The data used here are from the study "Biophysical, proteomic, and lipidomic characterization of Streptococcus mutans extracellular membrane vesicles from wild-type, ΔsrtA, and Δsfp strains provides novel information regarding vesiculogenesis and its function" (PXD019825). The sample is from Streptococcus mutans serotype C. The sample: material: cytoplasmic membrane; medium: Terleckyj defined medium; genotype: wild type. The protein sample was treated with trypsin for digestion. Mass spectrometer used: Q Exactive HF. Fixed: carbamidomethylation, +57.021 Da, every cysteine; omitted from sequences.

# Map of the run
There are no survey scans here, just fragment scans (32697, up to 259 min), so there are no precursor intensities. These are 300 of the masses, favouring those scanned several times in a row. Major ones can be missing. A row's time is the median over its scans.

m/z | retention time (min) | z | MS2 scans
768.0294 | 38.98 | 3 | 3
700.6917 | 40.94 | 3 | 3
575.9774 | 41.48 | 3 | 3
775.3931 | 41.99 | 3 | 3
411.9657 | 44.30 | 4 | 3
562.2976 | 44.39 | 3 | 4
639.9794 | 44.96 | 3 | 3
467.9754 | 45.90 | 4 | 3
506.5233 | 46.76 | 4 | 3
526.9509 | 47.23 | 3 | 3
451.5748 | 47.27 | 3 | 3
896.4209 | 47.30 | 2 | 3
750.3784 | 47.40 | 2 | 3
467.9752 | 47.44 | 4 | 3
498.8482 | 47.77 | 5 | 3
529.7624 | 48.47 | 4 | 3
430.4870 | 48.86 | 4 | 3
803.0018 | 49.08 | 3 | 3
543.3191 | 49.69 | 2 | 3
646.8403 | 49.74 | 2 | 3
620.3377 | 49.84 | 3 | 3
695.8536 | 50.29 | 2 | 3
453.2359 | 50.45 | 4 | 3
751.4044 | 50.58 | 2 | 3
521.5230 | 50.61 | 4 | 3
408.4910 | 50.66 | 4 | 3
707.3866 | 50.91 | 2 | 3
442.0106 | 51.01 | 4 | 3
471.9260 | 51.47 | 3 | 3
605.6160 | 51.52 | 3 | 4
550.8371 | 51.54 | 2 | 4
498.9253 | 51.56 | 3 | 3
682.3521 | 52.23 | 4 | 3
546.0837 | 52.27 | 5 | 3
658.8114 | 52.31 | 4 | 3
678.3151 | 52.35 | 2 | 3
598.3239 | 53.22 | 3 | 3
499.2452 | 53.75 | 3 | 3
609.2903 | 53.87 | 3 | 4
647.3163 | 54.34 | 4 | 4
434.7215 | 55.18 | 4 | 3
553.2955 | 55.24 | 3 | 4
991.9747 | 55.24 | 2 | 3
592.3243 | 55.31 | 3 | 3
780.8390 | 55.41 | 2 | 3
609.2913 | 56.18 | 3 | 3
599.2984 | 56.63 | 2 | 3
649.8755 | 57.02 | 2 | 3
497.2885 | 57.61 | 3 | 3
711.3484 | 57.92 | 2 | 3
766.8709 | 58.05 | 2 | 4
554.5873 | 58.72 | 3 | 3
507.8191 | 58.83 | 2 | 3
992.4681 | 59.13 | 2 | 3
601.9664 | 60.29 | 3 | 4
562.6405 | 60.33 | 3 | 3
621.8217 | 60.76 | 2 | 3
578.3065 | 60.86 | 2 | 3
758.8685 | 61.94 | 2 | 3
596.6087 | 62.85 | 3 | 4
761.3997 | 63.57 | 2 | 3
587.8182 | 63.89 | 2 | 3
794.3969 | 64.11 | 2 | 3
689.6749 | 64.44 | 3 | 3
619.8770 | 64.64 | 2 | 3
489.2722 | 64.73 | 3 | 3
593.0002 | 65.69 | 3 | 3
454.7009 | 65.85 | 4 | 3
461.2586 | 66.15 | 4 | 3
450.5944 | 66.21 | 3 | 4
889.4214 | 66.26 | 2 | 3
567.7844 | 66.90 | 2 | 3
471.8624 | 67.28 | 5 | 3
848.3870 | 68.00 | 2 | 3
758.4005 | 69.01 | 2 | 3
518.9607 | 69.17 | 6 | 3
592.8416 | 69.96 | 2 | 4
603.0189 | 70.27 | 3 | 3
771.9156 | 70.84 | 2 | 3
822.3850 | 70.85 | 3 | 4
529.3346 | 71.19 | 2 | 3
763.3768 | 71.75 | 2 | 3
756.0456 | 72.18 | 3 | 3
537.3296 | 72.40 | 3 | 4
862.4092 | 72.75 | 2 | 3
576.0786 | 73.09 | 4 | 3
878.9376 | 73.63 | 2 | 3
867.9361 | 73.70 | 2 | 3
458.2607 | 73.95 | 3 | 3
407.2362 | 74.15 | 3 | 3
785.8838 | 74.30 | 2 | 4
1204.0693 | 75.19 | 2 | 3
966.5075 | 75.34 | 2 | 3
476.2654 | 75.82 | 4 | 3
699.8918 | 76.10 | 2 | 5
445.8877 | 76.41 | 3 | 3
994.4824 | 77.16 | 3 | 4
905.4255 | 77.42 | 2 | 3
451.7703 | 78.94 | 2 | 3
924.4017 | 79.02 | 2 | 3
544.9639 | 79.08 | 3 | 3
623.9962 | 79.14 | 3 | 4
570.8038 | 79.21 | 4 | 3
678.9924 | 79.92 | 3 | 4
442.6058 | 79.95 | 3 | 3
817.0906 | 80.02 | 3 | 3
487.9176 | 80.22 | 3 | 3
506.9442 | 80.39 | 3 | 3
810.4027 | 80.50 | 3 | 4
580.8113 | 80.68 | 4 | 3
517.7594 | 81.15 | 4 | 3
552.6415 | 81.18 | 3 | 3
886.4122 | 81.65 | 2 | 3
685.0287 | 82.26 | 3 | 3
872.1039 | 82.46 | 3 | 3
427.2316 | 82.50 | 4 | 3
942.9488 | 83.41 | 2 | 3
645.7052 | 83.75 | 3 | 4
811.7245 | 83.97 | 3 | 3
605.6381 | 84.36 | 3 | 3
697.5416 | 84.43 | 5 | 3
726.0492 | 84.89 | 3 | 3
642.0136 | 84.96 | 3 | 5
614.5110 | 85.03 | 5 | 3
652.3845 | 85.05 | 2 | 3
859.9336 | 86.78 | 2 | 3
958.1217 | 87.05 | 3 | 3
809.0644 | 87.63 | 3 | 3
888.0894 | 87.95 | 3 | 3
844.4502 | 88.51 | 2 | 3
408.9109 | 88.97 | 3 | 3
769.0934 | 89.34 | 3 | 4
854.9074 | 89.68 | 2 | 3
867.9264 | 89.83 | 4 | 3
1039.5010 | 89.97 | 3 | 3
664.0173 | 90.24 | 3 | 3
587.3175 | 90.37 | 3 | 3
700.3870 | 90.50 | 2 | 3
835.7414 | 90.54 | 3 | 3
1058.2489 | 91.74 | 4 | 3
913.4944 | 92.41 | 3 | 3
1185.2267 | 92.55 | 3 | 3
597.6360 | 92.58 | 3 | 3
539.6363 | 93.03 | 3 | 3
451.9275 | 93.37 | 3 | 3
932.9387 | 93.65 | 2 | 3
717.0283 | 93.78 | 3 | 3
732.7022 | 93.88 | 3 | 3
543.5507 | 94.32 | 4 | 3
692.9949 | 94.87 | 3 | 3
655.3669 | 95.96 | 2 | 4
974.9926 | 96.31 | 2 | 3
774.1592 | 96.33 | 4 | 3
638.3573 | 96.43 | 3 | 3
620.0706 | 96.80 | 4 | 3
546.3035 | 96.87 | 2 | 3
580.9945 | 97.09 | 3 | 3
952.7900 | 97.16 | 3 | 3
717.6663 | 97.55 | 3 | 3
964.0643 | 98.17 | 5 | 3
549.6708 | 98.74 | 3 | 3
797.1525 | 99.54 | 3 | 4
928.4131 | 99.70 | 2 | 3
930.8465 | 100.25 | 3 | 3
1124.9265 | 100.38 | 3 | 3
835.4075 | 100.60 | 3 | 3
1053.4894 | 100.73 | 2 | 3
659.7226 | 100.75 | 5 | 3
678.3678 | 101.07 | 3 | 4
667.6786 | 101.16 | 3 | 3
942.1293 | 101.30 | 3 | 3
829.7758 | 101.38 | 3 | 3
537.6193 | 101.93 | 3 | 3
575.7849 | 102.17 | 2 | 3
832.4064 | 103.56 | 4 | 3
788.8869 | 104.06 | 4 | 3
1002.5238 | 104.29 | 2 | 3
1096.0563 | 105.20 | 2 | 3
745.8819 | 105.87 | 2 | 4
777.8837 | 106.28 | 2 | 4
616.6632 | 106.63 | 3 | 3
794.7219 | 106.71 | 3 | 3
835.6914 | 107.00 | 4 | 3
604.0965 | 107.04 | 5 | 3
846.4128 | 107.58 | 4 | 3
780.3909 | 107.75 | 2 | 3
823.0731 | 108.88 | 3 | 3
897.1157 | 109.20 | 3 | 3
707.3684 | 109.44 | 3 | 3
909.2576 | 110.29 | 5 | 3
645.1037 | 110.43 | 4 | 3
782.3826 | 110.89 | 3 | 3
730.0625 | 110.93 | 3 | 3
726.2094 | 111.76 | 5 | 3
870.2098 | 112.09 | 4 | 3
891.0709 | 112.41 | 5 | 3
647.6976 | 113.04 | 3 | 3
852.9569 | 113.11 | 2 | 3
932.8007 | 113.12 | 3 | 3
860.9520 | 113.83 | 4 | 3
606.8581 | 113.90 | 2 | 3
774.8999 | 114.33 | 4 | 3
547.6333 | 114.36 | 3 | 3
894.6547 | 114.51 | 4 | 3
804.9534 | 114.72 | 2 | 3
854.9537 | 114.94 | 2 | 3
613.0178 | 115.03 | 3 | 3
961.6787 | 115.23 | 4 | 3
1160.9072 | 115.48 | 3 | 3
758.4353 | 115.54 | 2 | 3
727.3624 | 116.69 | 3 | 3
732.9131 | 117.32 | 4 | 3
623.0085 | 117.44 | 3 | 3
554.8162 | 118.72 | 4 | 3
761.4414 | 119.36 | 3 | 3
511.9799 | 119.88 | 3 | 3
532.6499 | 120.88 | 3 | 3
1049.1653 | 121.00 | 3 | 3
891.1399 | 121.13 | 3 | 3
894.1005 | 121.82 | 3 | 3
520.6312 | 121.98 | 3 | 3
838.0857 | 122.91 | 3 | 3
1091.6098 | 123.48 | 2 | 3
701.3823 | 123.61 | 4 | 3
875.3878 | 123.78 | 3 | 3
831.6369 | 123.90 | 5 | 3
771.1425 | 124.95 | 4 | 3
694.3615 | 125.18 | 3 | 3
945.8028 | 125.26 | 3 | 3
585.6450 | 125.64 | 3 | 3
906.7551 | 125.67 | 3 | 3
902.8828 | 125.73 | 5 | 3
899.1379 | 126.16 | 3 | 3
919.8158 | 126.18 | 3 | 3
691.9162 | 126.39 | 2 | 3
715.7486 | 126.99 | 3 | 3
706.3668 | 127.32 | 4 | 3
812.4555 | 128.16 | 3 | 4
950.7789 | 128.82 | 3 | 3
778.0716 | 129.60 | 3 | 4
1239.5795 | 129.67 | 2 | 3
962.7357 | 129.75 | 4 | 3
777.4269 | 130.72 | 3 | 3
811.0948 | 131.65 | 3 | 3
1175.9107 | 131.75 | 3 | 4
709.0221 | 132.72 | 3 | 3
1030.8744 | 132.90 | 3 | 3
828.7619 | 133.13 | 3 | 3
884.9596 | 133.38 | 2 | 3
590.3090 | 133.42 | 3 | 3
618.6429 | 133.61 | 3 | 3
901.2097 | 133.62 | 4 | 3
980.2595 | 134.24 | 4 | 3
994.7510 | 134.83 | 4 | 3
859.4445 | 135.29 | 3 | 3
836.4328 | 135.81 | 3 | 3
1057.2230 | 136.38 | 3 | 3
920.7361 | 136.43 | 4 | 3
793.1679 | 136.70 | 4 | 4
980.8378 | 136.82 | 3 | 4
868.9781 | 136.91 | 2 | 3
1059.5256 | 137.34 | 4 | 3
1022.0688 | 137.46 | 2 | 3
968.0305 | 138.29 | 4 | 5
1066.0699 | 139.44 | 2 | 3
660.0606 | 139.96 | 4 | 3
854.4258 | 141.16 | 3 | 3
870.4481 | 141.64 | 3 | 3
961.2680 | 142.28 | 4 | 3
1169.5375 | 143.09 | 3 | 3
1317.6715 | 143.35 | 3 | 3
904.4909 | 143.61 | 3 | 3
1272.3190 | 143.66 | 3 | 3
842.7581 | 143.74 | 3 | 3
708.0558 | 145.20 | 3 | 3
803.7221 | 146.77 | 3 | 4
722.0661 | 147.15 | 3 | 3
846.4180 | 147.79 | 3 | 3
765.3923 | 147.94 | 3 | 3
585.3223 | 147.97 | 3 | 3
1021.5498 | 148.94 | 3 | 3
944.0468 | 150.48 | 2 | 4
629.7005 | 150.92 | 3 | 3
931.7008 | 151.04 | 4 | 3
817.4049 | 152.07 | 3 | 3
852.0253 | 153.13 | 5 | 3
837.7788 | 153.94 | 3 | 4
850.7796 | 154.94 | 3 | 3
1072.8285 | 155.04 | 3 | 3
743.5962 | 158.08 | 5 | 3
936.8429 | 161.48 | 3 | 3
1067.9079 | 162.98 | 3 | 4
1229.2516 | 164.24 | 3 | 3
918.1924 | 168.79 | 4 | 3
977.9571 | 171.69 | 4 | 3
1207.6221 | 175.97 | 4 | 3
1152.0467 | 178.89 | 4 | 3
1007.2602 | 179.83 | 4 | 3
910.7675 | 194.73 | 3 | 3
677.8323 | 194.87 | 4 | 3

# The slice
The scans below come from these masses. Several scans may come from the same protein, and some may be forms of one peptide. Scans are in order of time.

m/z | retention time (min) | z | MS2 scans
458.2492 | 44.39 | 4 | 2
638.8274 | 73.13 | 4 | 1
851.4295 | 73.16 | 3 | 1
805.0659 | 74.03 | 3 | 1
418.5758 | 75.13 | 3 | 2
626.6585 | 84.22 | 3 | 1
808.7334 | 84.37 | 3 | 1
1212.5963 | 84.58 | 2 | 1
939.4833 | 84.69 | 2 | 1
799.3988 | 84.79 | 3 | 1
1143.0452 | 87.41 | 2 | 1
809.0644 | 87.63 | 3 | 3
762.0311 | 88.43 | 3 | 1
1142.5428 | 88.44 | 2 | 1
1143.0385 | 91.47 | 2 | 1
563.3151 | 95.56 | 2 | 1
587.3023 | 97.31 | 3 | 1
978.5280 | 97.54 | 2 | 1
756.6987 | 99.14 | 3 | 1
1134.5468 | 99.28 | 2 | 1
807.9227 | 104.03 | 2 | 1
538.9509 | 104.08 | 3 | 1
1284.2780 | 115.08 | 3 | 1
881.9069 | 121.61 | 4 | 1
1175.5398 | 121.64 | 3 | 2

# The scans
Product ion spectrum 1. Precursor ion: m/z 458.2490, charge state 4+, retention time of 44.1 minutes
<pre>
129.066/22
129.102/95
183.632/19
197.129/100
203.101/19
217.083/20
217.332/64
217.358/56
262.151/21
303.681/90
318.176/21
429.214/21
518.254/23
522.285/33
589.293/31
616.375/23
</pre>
Fragment annotation:
318.176,y3 +GNK
518.254,y5 +AE
589.293,y6 +A
203.101,b2 +TT
129.102,y1-H2O
Top candidate: TTSIKHFDIVVAAEGNK - 0.90
From: Signal peptidase I (lepB, A0AAX1K2A8)

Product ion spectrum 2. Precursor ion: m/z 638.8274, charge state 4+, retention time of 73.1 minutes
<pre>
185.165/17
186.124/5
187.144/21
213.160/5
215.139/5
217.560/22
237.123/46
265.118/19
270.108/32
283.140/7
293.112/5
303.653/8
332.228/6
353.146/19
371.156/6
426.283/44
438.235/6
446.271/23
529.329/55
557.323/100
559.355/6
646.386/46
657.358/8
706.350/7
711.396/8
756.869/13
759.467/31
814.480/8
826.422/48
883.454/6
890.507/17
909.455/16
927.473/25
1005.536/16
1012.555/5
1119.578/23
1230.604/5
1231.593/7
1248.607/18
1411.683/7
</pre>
Fragment annotation:
332.228,y3 +GKK
446.271,y4 +N
559.355,y5 +I
646.386,y6 +S
759.467,y7 +L
890.507,y8 +M
1005.536,y9 +D
1119.578,y10 +N
1411.683,y12 +YE
706.350,y12 2+
756.869,y13 2+ +T
426.283,b4
557.323,b5 +M
711.396,b7 +PG
826.422,b8 +D
927.473,b9 +T
1230.604,y11-H2O
1231.593,y11-NH3
909.455,b9-H2O
529.329,a5
185.165,int(VI-CO)
186.124,int(GK)
187.144,int(TI-CO)
213.160,int(VI)
215.139,int(TI)
237.123,int(TY-CO)
265.118,int(TY)
270.108,int(PGD)
293.112,int(YE)
371.156,int(PGDT)
Top candidate: RVIGMPGDTITYENDMLSINGKK - 0.99
From: Signal peptidase I (lepB, A0AAX1K2A8)

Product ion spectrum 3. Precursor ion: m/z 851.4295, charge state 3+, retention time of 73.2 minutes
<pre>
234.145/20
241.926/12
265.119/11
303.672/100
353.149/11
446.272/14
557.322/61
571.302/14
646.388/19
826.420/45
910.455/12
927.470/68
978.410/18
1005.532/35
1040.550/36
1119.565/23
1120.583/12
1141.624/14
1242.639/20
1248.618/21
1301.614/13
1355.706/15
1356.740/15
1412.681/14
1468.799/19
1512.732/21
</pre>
Same neutral mass as scan 2, at another charge and at about the same time. Recurring here: scan 2's b5, b8, b9, y4, y6, y9 and y10.
Fragment annotation:
446.272,y4
646.388,y6 +SI
1005.532,y9 +DML
1119.565,y10 +N
1248.618,y11 +E
1512.732,y13 +TY
557.322,b5
826.420,b8 +PGD
927.470,b9 +T
1040.550,b10 +I
571.302,b11 2+ +T
910.455,b9-NH3
265.119,int(TY)
Top candidate: RVIGMPGDTITYENDMLSINGKK - 0.90
From: Signal peptidase I (lepB, A0AAX1K2A8)

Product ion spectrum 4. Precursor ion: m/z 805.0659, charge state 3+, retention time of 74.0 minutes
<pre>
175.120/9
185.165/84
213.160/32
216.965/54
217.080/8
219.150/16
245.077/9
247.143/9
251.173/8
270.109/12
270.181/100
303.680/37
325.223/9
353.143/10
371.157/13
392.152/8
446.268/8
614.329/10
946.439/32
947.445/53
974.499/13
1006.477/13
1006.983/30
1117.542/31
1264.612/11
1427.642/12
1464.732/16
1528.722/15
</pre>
Fragment annotation:
446.268,y4
1264.612,y11
1528.722,y13 +TY
1006.477,y18 2+
213.160,b2 +VI
270.181,b3 +G
1117.542,y10-H2O
1464.732,y13-CH4SO
185.165,a2
270.109,int(PGD)
371.157,int(PGDT)
1006.983,y18 2+ iso1
Top candidate: VIGMPGDTITYENDM(+15.99)LSINGKK as its M+1 isotope - 0.90
From: Signal peptidase I (lepB, A0AAX1K2A8)

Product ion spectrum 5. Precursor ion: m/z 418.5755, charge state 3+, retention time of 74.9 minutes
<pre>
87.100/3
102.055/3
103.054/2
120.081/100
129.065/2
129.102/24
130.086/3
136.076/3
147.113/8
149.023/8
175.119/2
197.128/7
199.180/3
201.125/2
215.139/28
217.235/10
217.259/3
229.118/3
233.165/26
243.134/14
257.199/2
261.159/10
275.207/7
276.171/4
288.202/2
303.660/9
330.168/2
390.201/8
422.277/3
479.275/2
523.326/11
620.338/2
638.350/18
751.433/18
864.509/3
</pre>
Fragment annotation:
147.113,y1 +K
275.207,y2 +K
422.277,y3 +F
523.326,y4 +T
638.350,y5 +D
751.433,y6 +I
261.159,b2 +FL
390.201,b3 +E
129.102,y1-H2O
130.086,y1-NH3
257.199,y2-H2O
620.338,y5-H2O
233.165,a2
201.125,int(ID-CO)
215.139,int(LE-CO)
229.118,int(ID)
243.134,int(LE)
276.171,int(FK)
330.168,int(IDT)
102.055,immonium E
120.081,immonium F
Top candidate: FLEIIDTFKK - 0.99
From: GIY-YIG domain-containing protein (SMU_621c, Q8DV84)

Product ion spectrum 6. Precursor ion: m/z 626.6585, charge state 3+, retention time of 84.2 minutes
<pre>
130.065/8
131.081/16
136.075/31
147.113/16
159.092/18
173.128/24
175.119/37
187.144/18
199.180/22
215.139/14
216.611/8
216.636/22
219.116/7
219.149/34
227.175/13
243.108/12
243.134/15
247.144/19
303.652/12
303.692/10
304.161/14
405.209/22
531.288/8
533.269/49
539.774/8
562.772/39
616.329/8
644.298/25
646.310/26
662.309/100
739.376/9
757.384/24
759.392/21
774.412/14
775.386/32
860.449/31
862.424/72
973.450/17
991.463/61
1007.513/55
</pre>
Fragment annotation:
175.119,y1 +R
304.161,y2 +E
405.209,y3 +T
533.269,y4 +Q
662.309,y5 +E
775.386,y6 +I
862.424,y7 +S
991.463,y8 +E
227.175,b2 +LL
774.412,b7
644.298,y5-H2O
973.450,y8-H2O
757.384,b7-NH3
199.180,a2
187.144,int(TI-CO)
215.139,int(TI)
243.108,int(NQ)
243.134,int(IE)
Top candidate: LLNQGFTIESIEQTER - 0.99
From: CBS domain-containing protein (IGS65_000445, A0AAX1K3D0)

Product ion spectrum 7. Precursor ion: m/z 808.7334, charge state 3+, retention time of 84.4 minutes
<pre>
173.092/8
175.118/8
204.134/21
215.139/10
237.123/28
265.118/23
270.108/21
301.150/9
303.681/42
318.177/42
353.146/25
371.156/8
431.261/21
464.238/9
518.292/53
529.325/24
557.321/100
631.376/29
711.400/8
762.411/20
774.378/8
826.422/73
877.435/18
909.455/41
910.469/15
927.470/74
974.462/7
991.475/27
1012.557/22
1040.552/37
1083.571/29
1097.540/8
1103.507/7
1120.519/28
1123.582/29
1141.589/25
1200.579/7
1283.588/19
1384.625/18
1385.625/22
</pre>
Compared with scan 3, the neutral mass is about 128.09 Da lighter. The peaks in common include that scan's b5, b8, b9 and b10. Moved by the same mass: scan 3's y4 to 318.177 (y3 here), y6 to 518.292 (y5 here), y9 to 877.435 (y8 here), y10 to 991.475 (y9 here), y11 to 1120.519 (y10 here).
Fragment annotation:
204.134,y2 +GK
318.177,y3 +N
431.261,y4 +I
518.292,y5 +S
631.376,y6 +L
762.411,y7 +M
877.435,y8 +D
991.475,y9 +N
1120.519,y10 +E
1283.588,y11 +Y
1384.625,y12 +T
557.321,b5
711.400,b7 +PG
826.422,b8 +D
927.470,b9 +T
464.238,b9 2+
1040.552,b10 +I
1141.589,b11 +T
774.378,b14 2+ +YEN
301.150,y3-NH3
974.462,y9-NH3
1103.507,y10-NH3
909.455,b9-H2O
1123.582,b11-H2O
529.325,a5
1012.557,a10
215.139,int(TI)
237.123,int(TY-CO)
265.118,int(TY)
270.108,int(PGD)
371.156,int(PGDT)
1385.625,y12 iso1
Top candidate: RVIGMPGDTITYENDMLSINGK - 0.99
From: Signal peptidase I (lepB, A0AAX1K2A8)

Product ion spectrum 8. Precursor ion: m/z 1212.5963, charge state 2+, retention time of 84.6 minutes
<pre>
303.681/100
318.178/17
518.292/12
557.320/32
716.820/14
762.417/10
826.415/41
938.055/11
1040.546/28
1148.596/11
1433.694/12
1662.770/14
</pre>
Same neutral mass as scan 7, at another charge and at about the same time. Recurring here: that scan's b5, b8, b10, y3, y5 and y7.
Fragment annotation:
318.178,y3 +NGK
518.292,y5 +SI
762.417,y7 +ML
557.320,b5
826.415,b8 +PGD
1040.546,b10 +TI
1433.694,b13 +TYE
1662.770,b15 +ND
Top candidate: RVIGMPGDTITYENDMLSINGK - 0.90
From: Signal peptidase I (lepB, A0AAX1K2A8)

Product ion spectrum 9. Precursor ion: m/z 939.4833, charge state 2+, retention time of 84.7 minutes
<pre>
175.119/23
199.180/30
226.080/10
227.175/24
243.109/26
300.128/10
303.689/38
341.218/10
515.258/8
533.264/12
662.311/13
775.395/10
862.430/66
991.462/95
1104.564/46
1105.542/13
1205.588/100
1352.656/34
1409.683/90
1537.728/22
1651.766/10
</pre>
The same neutral mass as scan 6, at another charge and at about the same time. Shared peaks include scan 6's b2, y1, y4, y5, y6, y7 and y8.
Fragment annotation:
175.119,y1 +R
533.264,y4 +QTE
662.311,y5 +E
775.395,y6 +I
862.430,y7 +S
991.462,y8 +E
1104.564,y9 +I
1205.588,y10 +T
1352.656,y11 +F
1409.683,y12 +G
1537.728,y13 +Q
1651.766,y14 +N
227.175,b2 +LL
341.218,b3 +N
515.258,y4-H2O
199.180,a2
243.109,int(NQ)
300.128,int(NQG)
Top candidate: LLNQGFTIESIEQTER - 0.99
From: CBS domain-containing protein (IGS65_000445, A0AAX1K3D0)

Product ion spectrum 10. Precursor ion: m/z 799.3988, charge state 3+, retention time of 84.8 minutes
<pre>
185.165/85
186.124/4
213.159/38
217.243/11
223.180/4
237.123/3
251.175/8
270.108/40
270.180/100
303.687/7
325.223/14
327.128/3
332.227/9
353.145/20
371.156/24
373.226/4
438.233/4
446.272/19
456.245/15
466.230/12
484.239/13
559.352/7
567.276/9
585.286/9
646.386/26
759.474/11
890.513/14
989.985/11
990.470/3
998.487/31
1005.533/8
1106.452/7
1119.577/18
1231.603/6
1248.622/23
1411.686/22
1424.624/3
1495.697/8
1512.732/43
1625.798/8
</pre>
Relative to scan 3, the neutral mass is about 156.09 Da lighter. Shared peaks include that scan's y4, y6, y9, y10, y11 and y13.
Fragment annotation:
332.227,y3 +GKK
446.272,y4 +N
559.352,y5 +I
646.386,y6 +S
759.474,y7 +L
890.513,y8 +M
1005.533,y9 +D
1119.577,y10 +N
1248.622,y11 +E
1411.686,y12 +Y
1512.732,y13 +T
998.487,y18 2+
213.159,b2 +VI
270.180,b3 +G
1231.603,y11-NH3
1495.697,y13-NH3
185.165,a2
186.124,int(GK)
270.108,int(PGD)
371.156,int(PGDT)
484.239,int(PGDTI)
585.286,int(PGDTIT)
Top candidate: VIGMPGDTITYENDMLSINGKK - 0.99
From: Signal peptidase I (lepB, A0AAX1K2A8)

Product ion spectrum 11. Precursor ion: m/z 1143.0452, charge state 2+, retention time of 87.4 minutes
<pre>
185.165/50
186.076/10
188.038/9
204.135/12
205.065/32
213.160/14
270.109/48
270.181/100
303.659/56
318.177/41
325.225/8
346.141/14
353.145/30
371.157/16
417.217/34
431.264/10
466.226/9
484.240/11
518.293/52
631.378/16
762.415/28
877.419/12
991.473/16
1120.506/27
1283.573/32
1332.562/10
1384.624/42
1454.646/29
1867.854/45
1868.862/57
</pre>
Fragment annotation:
204.135,y2 +GK
318.177,y3 +N
431.264,y4 +I
518.293,y5 +S
631.378,y6 +L
762.415,y7 +M
991.473,y9 +ND
1283.573,y11 +YE
1384.624,y12 +T
1867.854,y17
213.160,b2 +VI
270.181,b3 +G
417.217,b4 +M(+15.99)
185.165,a2
205.065,int(GM(+15.99))
270.109,int(PGD)
371.157,int(PGDT)
484.240,int(PGDTI)
1868.862,y17 iso1
Top candidate: VIGM(+15.99)PGDTITYENDMLSINGK as its M+1 isotope - 0.99
From: Signal peptidase I (lepB, A0AAX1K2A8)

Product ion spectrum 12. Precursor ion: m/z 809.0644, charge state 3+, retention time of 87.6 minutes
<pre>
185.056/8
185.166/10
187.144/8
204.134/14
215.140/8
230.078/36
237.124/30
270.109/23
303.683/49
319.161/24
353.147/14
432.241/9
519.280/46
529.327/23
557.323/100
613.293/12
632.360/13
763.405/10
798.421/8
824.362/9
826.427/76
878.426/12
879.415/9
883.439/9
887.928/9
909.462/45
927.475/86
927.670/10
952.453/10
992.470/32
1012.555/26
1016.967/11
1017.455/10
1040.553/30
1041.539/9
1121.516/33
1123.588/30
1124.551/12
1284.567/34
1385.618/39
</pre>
Compared with scan 7, the neutral mass is about 0.99 Da heavier. Shared peaks include that scan's b5, b8, b9, b10 and y2. Moved by the same mass: scan 7's y3 to 319.161, y5 to 519.280, y6 to 632.360, y7 to 763.405, y8 to 878.426.
Fragment annotation:
204.134,y2 +GK
319.161,y3 +N(+0.98)
432.241,y4 +I
519.280,y5 +S
632.360,y6 +L
763.405,y7 +M
878.426,y8 +D
992.470,y9 +N
1121.516,y10 +E
1284.567,y11 +Y
1385.618,y12 +T
557.323,b5
826.427,b8 +PGD
927.475,b9 +T
1040.553,b10 +I
909.462,b9-H2O
1123.588,b11-H2O
529.327,a5
1012.555,a10
187.144,int(TI-CO)
215.140,int(TI)
230.078,int(ND)
270.109,int(PGD)
Top candidate: RVIGMPGDTITYENDMLSIN(+0.98)GK - 0.99
From: Signal peptidase I (lepB, A0AAX1K2A8)

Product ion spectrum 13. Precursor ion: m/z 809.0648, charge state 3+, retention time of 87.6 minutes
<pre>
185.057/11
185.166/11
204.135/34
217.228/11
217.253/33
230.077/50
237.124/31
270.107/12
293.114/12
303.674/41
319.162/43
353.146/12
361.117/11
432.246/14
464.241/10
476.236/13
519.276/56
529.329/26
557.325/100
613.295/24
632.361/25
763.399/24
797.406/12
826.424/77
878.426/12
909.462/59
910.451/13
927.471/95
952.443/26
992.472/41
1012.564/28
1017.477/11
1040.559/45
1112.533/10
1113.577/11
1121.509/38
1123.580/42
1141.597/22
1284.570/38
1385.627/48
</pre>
The same precursor as scan 12 and at about the same time. Recurring here: that scan's y5, y6, y7, y8, y9, y10, y11 and y12.
Fragment annotation:
204.135,y2 +GK
319.162,y3 +N(+0.98)
432.246,y4 +I
519.276,y5 +S
632.361,y6 +L
763.399,y7 +M
878.426,y8 +D
992.472,y9 +N
1121.509,y10 +E
1284.570,y11 +Y
1385.627,y12 +T
557.325,b5
826.424,b8 +PGD
927.471,b9 +T
464.241,b9 2+
1040.559,b10 +I
1141.597,b11 +T
909.462,b9-H2O
910.451,b9-NH3
1123.580,b11-H2O
529.329,a5
1012.564,a10
230.077,int(ND)
270.107,int(PGD)
293.114,int(YE)
361.117,int(NDM)
Top candidate: RVIGMPGDTITYENDMLSIN(+0.98)GK - 0.99
From: Signal peptidase I (lepB, A0AAX1K2A8)

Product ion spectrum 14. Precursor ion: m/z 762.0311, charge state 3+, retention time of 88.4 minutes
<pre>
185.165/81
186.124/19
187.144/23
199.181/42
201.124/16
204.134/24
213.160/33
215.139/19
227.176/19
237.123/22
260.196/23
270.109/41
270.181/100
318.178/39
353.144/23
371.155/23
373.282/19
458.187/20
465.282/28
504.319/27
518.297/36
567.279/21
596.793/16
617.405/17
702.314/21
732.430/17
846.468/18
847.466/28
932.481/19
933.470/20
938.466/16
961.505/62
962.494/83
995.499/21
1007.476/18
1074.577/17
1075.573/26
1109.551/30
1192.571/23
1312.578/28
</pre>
Against scan 10, this peptide measures about 112.10 Da lighter. The peaks in common include that scan's b2 and b3. Moved by the same mass: that scan's y10 to 1007.476 (y9 here).
Fragment annotation:
204.134,y2 +GK
318.178,y3 +N
518.297,y5 +SI
1007.476,y9
213.160,b2 +VI
270.181,b3 +G
186.124,y2-H2O
185.165,a2
270.109,int(PGD)
371.155,int(PGDT)
Top candidate: VIGMPGDTITYENDM(+15.99)LSINGK - 0.90
From: Signal peptidase I (lepB, A0AAX1K2A8)

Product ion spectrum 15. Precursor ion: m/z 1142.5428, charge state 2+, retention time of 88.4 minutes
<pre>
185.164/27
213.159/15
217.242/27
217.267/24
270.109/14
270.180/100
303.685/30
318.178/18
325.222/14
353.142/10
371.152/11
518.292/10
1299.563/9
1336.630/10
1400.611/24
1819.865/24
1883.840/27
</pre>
Same neutral mass as scan 14, in a different charge state and at about the same time. The peaks in common include that scan's b2, b3, y3 and y5.
Fragment annotation:
318.178,y3 +NGK
518.292,y5 +SI
1299.563,y11
1400.611,y12 +T
1883.840,y17
213.159,b2 +VI
270.180,b3 +G
1336.630,y12-CH4SO
1819.865,y17-CH4SO
185.164,a2
270.109,int(PGD)
371.152,int(PGDT)
Top candidate: VIGMPGDTITYENDM(+15.99)LSINGK - 0.90
From: Signal peptidase I (lepB, A0AAX1K2A8)

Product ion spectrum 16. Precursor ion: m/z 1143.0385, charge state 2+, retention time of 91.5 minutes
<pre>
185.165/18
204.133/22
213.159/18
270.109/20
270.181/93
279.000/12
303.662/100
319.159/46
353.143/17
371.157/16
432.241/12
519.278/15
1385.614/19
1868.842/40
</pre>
Relative to scan 14, this peptide measures about 0.99 Da heavier. The peaks in common include that scan's b2, b3 and y2. Moved by the same mass: that scan's y3 to 319.159, y5 to 519.278.
Fragment annotation:
204.133,y2 +GK
319.159,y3 +N(+0.98)
432.241,y4 +I
519.278,y5 +S
1385.614,y12
1868.842,y17
213.159,b2 +VI
270.181,b3 +G
185.165,a2
270.109,int(PGD)
371.157,int(PGDT)
Top candidate: VIGM(+15.99)PGDTITYENDMLSIN(+0.98)GK - 0.90
From: Signal peptidase I (lepB, A0AAX1K2A8)

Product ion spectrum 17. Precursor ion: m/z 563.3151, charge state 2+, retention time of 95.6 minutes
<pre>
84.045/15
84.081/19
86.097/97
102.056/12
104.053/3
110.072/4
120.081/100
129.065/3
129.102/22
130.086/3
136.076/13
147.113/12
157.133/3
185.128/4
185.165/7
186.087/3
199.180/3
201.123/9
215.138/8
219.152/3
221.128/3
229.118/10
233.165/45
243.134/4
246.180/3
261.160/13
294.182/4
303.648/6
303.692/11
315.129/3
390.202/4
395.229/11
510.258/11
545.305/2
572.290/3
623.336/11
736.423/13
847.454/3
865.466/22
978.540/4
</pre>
Relative to scan 5, the neutral mass is about 128.09 Da lighter. Shared peaks include that scan's b2, b3 and y1. Shifted by that mass: that scan's y3 to 294.182 (y2 here), y4 to 395.229 (y3 here), y5 to 510.258 (y4 here), y6 to 623.336 (y5 here).
Fragment annotation:
147.113,y1 +K
294.182,y2 +F
395.229,y3 +T
510.258,y4 +D
623.336,y5 +I
736.423,y6 +I
865.466,y7 +E
261.160,b2 +FL
390.202,b3 +E
129.102,y1-H2O
130.086,y1-NH3
847.454,y7-H2O
233.165,a2
201.123,int(ID-CO)
215.138,int(LE-CO)
229.118,int(ID)
243.134,int(LE)
84.045,immonium E-H2O
84.081,immonium K-NH3
86.097,immonium L/I
102.056,immonium E
120.081,immonium F
Top candidate: FLEIIDTFK - 0.99
From: GIY-YIG domain-containing protein (SMU_621c, Q8DV84)

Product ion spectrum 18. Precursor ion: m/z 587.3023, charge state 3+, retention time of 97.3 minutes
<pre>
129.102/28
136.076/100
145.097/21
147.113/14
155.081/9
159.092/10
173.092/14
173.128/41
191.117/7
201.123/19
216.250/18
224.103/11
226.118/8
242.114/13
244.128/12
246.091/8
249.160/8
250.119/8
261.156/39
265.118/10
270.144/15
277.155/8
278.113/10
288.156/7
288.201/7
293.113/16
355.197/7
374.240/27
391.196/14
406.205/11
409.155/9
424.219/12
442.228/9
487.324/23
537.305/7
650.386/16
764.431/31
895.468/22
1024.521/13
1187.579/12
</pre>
Fragment annotation:
147.113,y1 +K
261.156,y2 +N
374.240,y3 +L
487.324,y4 +L
650.386,y5 +Y
764.431,y6 +N
895.468,y7 +M
1024.521,y8 +E
1187.579,y9 +Y
173.092,b2 +AT
129.102,y1-H2O
244.128,y2-NH3
155.081,b2-H2O
242.114,b3-H2O
355.197,b4-H2O
442.228,b5-H2O
145.097,a2
173.128,int(SL-CO)
201.123,int(SL)
246.091,int(MN)
249.160,int(IY-CO)
250.119,int(NY-CO)
265.118,int(YE-CO)
270.144,int(SLS-H2O)
277.155,int(IY)
278.113,int(NY)
288.156,int(SLS)
293.113,int(YE)
391.196,int(NYL)
409.155,int(MNY)
136.076,immonium Y
Top candidate: ATSLSIYEMNYLLNK - 0.99
From: CBS domain-containing protein (IGS65_000445, A0AAX1K3D0)

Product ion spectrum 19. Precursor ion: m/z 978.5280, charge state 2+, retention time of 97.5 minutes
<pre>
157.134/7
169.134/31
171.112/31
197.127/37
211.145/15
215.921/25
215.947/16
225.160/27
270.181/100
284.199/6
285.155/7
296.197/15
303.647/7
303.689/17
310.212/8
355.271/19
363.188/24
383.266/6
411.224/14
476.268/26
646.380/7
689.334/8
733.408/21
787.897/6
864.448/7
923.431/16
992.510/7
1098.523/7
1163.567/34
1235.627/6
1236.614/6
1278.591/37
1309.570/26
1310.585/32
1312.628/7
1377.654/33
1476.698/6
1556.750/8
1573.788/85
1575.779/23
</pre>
Fragment annotation:
363.188,y3 +TDK
476.268,y4 +I
646.380,y6 +GI
733.408,y7 +S
864.448,y8 +M
992.510,y9 +Q
1163.567,y11 +GN
1278.591,y12 +D
1377.654,y13 +V
689.334,y13 2+
1573.788,y15 +PV
171.112,b2 +IG
270.181,b3 +V
383.266,b4 +L
1556.750,y15-NH3
355.271,a4
169.134,int(PV-CO)
197.127,int(PV)
211.145,int(LP)
284.199,int(GII)
296.197,int(PVV)
310.212,int(VLP)
411.224,int(PVVD)
Top candidate: IGVLPVVDGNQMSGIITDK - 0.99
From: CBS domain-containing protein (IGS65_000445, A0AAX1K3D0)

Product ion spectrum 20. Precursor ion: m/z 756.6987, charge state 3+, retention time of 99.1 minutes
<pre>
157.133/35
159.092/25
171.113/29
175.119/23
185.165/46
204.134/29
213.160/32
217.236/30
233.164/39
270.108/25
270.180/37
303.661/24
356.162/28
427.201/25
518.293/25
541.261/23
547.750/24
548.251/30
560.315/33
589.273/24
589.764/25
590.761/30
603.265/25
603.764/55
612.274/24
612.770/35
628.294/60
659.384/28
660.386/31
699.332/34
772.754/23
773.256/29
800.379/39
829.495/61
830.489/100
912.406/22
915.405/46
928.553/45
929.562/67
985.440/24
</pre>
Against scan 15, this peptide measures about 16.00 Da lighter. Shared peaks include scan 15's b2, b3 and y5.
Fragment annotation:
204.134,y2 +GK
518.293,y5 +SIN
213.160,b2 +VI
270.180,b3 +G
185.165,a2
Top candidate: VIGMPGDTITYENDMLSINGK - 0.60
From: Signal peptidase I (lepB, A0AAX1K2A8), if the peptide is right

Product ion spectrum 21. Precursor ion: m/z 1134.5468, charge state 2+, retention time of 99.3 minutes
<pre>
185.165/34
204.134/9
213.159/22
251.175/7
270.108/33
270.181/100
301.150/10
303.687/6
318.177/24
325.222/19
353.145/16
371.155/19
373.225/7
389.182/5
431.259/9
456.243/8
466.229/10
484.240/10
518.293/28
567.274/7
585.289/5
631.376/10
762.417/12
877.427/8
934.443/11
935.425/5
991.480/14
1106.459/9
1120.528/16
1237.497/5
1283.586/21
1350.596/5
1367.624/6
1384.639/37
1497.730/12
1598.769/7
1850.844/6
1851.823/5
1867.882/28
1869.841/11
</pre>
Against scan 15, the neutral mass is about 15.99 Da lighter. Recurring here: that scan's b2, b3, y3 and y5. Shifted by that mass: scan 15's y11 to 1283.586, y12 to 1384.639, y17 to 1867.882.
Fragment annotation:
204.134,y2 +GK
318.177,y3 +N
431.259,y4 +I
518.293,y5 +S
631.376,y6 +L
762.417,y7 +M
991.480,y9 +ND
1120.528,y10 +E
1283.586,y11 +Y
1384.639,y12 +T
1497.730,y13 +I
1598.769,y14 +T
1867.882,y17 +PGD
934.443,y17 2+
213.159,b2 +VI
270.181,b3 +G
301.150,y3-NH3
1367.624,y12-NH3
1850.844,y17-NH3
185.165,a2
270.108,int(PGD)
371.155,int(PGDT)
484.240,int(PGDTI)
585.289,int(PGDTIT)
Top candidate: VIGMPGDTITYENDMLSINGK - 0.99
From: Signal peptidase I (lepB, A0AAX1K2A8)

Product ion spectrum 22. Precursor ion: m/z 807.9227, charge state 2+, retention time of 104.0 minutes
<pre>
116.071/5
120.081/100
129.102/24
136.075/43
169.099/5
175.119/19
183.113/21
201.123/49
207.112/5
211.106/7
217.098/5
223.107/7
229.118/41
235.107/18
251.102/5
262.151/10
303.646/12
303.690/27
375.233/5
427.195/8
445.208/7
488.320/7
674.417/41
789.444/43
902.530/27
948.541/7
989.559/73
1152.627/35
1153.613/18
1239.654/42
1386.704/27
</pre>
Fragment annotation:
175.119,y1 +R
262.151,y2 +S
375.233,y3 +L
488.320,y4 +L
674.417,y6 +SV
789.444,y7 +D
902.530,y8 +I
989.559,y9 +S
1152.627,y10 +Y
1239.654,y11 +S
229.118,b2 +EV
211.106,b2-H2O
445.208,b4-H2O
201.123,a2
207.112,int(FS-CO)
217.098,int(FS-H2O)
223.107,int(SY-CO)
235.107,int(FS)
251.102,int(SY)
120.081,immonium F
136.075,immonium Y
Top candidate: EVFSYSIDSVLLSR - 0.99
From: GIY-YIG domain-containing protein (SMU_621c, Q8DV84)

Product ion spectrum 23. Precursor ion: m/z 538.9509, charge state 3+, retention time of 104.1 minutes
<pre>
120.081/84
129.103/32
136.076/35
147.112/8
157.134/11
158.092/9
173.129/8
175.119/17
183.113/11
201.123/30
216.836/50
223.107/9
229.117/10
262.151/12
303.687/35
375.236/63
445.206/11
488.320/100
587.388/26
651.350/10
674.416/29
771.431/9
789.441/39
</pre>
The same neutral mass as scan 22, at another charge and at about the same time. Recurring here: that scan's b2, y1, y2, y3, y4, y6 and y7.
Fragment annotation:
175.119,y1 +R
262.151,y2 +S
375.236,y3 +L
488.320,y4 +L
587.388,y5 +V
674.416,y6 +S
789.441,y7 +D
229.117,b2 +EV
158.092,y1-NH3
771.431,y7-H2O
445.206,b4-H2O
201.123,a2
120.081,immonium F
136.076,immonium Y
Top candidate: EVFSYSIDSVLLSR - 0.99
From: GIY-YIG domain-containing protein (SMU_621c, Q8DV84)

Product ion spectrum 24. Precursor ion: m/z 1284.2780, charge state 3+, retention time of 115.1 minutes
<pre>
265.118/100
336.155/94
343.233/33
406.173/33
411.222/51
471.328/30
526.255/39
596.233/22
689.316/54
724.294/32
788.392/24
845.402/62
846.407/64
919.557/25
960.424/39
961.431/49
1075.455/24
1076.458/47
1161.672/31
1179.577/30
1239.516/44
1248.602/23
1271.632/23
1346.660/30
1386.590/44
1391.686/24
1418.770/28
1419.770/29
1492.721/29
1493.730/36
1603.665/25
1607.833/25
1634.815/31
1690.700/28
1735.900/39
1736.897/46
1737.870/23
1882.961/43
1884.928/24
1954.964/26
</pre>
Fragment annotation:
343.233,y3 +VPK
471.328,y4 +K
919.557,y8
1161.672,y11 +GNA
1418.770,y13 +EQ
1634.815,y15 +TD
1735.900,y16 +T
1882.961,y17 +F
1179.577,y22 2+
1271.632,y24 2+ +LA
265.118,b2 +TY
336.155,b3 +A
1391.686,y26-NH3 2+
596.233,b5-NH3
724.294,b6-NH3
406.173,int(YNQ)
1419.770,y13 iso1
1736.897,y16 iso1
Top candidate: TYAYNQYFQELASQ(+0.98)STAFTTDEQGNASFTIKVPK as its M+1 isotope - 0.80
From: Signal peptidase I (lepB, A0AAX1K2A8), if the peptide is right

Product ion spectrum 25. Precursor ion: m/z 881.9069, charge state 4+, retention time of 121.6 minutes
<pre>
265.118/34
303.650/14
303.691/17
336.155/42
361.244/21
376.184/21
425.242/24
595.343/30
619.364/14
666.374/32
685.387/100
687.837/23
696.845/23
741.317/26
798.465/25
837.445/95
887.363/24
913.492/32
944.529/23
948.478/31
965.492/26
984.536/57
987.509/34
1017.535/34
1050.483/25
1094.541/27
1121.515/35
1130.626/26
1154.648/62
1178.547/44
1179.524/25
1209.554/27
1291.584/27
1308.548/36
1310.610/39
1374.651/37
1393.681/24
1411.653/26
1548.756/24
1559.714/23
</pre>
Fragment annotation:
361.244,y3 +TIK
595.343,y5 +SF
666.374,y6 +A
837.445,y8 +GN
965.492,y9 +Q
1094.541,y10 +E
1209.554,y11 +D
1310.610,y12 +T
1411.653,y13 +T
265.118,b2 +TY
336.155,b3 +A
741.317,b6 +YNQ
1179.524,b9 +YFQ
1308.548,b10 +E
948.478,y9-NH3
1393.681,y13-H2O
887.363,b7-NH3
Top candidate: TYAYNQYFQELASQSTAFTTDEQGNASFTIK - 0.90
From: Signal peptidase I (lepB, A0AAX1K2A8)
Likely also present: DLGYYHSTLAGLTVGIADIPVIDNK, charge 3, m/z 882.47; its peaks: y6 685.387, y7 798.465, y8 913.492, y9 984.536, b9 1050.483, b10 1121.515, b11 1178.547, b15 1548.756

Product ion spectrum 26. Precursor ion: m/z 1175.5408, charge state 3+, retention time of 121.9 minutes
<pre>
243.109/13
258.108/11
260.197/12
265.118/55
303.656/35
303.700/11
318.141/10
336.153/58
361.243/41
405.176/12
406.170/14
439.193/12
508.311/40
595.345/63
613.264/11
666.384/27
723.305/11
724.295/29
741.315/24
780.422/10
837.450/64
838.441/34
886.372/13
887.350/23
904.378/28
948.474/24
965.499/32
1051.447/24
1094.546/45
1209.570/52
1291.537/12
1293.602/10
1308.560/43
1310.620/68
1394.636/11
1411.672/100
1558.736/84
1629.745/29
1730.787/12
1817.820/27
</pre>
The same neutral mass as scan 25, at another charge and at about the same time. The peaks in common include scan 25's y5, y6, y8, y9, y10, y11, y12 and y13.
Fragment annotation:
260.197,y2 +IK
361.243,y3 +T
508.311,y4 +F
595.345,y5 +S
666.384,y6 +A
780.422,y7 +N
837.450,y8 +G
965.499,y9 +Q
1094.546,y10 +E
1209.570,y11 +D
1310.620,y12 +T
1411.672,y13 +T
1558.736,y14 +F
1629.745,y15 +A
1817.820,y17 +ST
265.118,b2 +TY
336.153,b3 +A
613.264,b5 +YN
741.315,b6 +Q
904.378,b7 +Y
1051.447,b8 +F
1308.560,b10 +QE
948.474,y9-NH3
1293.602,y12-NH3
1394.636,y13-NH3
318.141,b3-H2O
723.305,b6-H2O
724.295,b6-NH3
886.372,b7-H2O
887.350,b7-NH3
1291.537,b10-NH3
243.109,int(NQ)
258.108,int(QE)
405.176,int(FQE)
406.170,int(YNQ)
439.193,int(QYF)
Top candidate: TYAYNQYFQELASQSTAFTTDEQGNASFTIK - 0.99
From: Signal peptidase I (lepB, A0AAX1K2A8)

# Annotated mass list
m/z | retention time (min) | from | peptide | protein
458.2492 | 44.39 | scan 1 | TTSIKHFDIVVAAEGNK | lepB
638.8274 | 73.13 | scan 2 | RVIGMPGDTITYENDMLSINGKK | lepB
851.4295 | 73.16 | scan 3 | RVIGMPGDTITYENDMLSINGKK | lepB
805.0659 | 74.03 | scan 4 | VIGMPGDTITYENDM(+15.99)LSINGKK as its M+1 isotope | lepB
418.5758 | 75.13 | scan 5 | FLEIIDTFKK | GIY-YIG domain-containing protein (Q8DV84)
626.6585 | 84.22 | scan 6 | LLNQGFTIESIEQTER | CBS domain-containing protein (A0AAX1K3D0)
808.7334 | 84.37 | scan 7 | RVIGMPGDTITYENDMLSINGK | lepB
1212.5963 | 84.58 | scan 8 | RVIGMPGDTITYENDMLSINGK | lepB
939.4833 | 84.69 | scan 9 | LLNQGFTIESIEQTER | CBS domain-containing protein (A0AAX1K3D0)
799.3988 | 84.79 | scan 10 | VIGMPGDTITYENDMLSINGKK | lepB
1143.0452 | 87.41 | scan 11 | VIGM(+15.99)PGDTITYENDMLSINGK as its M+1 isotope | lepB
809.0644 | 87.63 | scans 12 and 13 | RVIGMPGDTITYENDMLSIN(+0.98)GK | lepB
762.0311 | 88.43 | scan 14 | VIGMPGDTITYENDM(+15.99)LSINGK | lepB
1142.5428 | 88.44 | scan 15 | VIGMPGDTITYENDM(+15.99)LSINGK | lepB
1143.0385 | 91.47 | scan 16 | VIGM(+15.99)PGDTITYENDMLSIN(+0.98)GK | lepB
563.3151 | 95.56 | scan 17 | FLEIIDTFK | GIY-YIG domain-containing protein (Q8DV84)
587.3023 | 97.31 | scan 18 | ATSLSIYEMNYLLNK | CBS domain-containing protein (A0AAX1K3D0)
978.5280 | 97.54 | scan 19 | IGVLPVVDGNQMSGIITDK | CBS domain-containing protein (A0AAX1K3D0)
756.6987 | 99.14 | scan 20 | VIGMPGDTITYENDMLSINGK (uncertain) | lepB, if the peptide is right
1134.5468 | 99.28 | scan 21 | VIGMPGDTITYENDMLSINGK | lepB
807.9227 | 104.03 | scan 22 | EVFSYSIDSVLLSR | GIY-YIG domain-containing protein (Q8DV84)
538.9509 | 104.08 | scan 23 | EVFSYSIDSVLLSR | GIY-YIG domain-containing protein (Q8DV84)
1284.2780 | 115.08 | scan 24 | TYAYNQYFQELASQ(+0.98)STAFTTDEQGNASFTIKVPK as its M+1 isotope (uncertain) | lepB, if the peptide is right
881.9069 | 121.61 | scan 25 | TYAYNQYFQELASQSTAFTTDEQGNASFTIK | lepB
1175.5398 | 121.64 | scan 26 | TYAYNQYFQELASQSTAFTTDEQGNASFTIK | lepB

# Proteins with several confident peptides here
- Scans 1, 2, 3, 4, 7, 8, 10, 11, 12, 13, 14, 15, 16, 21, 25 and 26: 6 peptides of Signal peptidase I (lepB, A0AAX1K2A8). These scans cover residues 51-67, 72-94 and 115-145 of its 195 residues. Scans 20 and 24 may belong here too.
- Scans 5, 17, 22 and 23: 3 peptides of GIY-YIG domain-containing protein (SMU_621c, Q8DV84). These scans cover residues 27-40 and 178-187 of its 339 residues.
- Scans 6, 9, 18 and 19: 3 peptides of CBS domain-containing protein (IGS65_000445, A0AAX1K3D0). These scans cover residues 60-74, 106-124 and 200-215 of its 219 residues.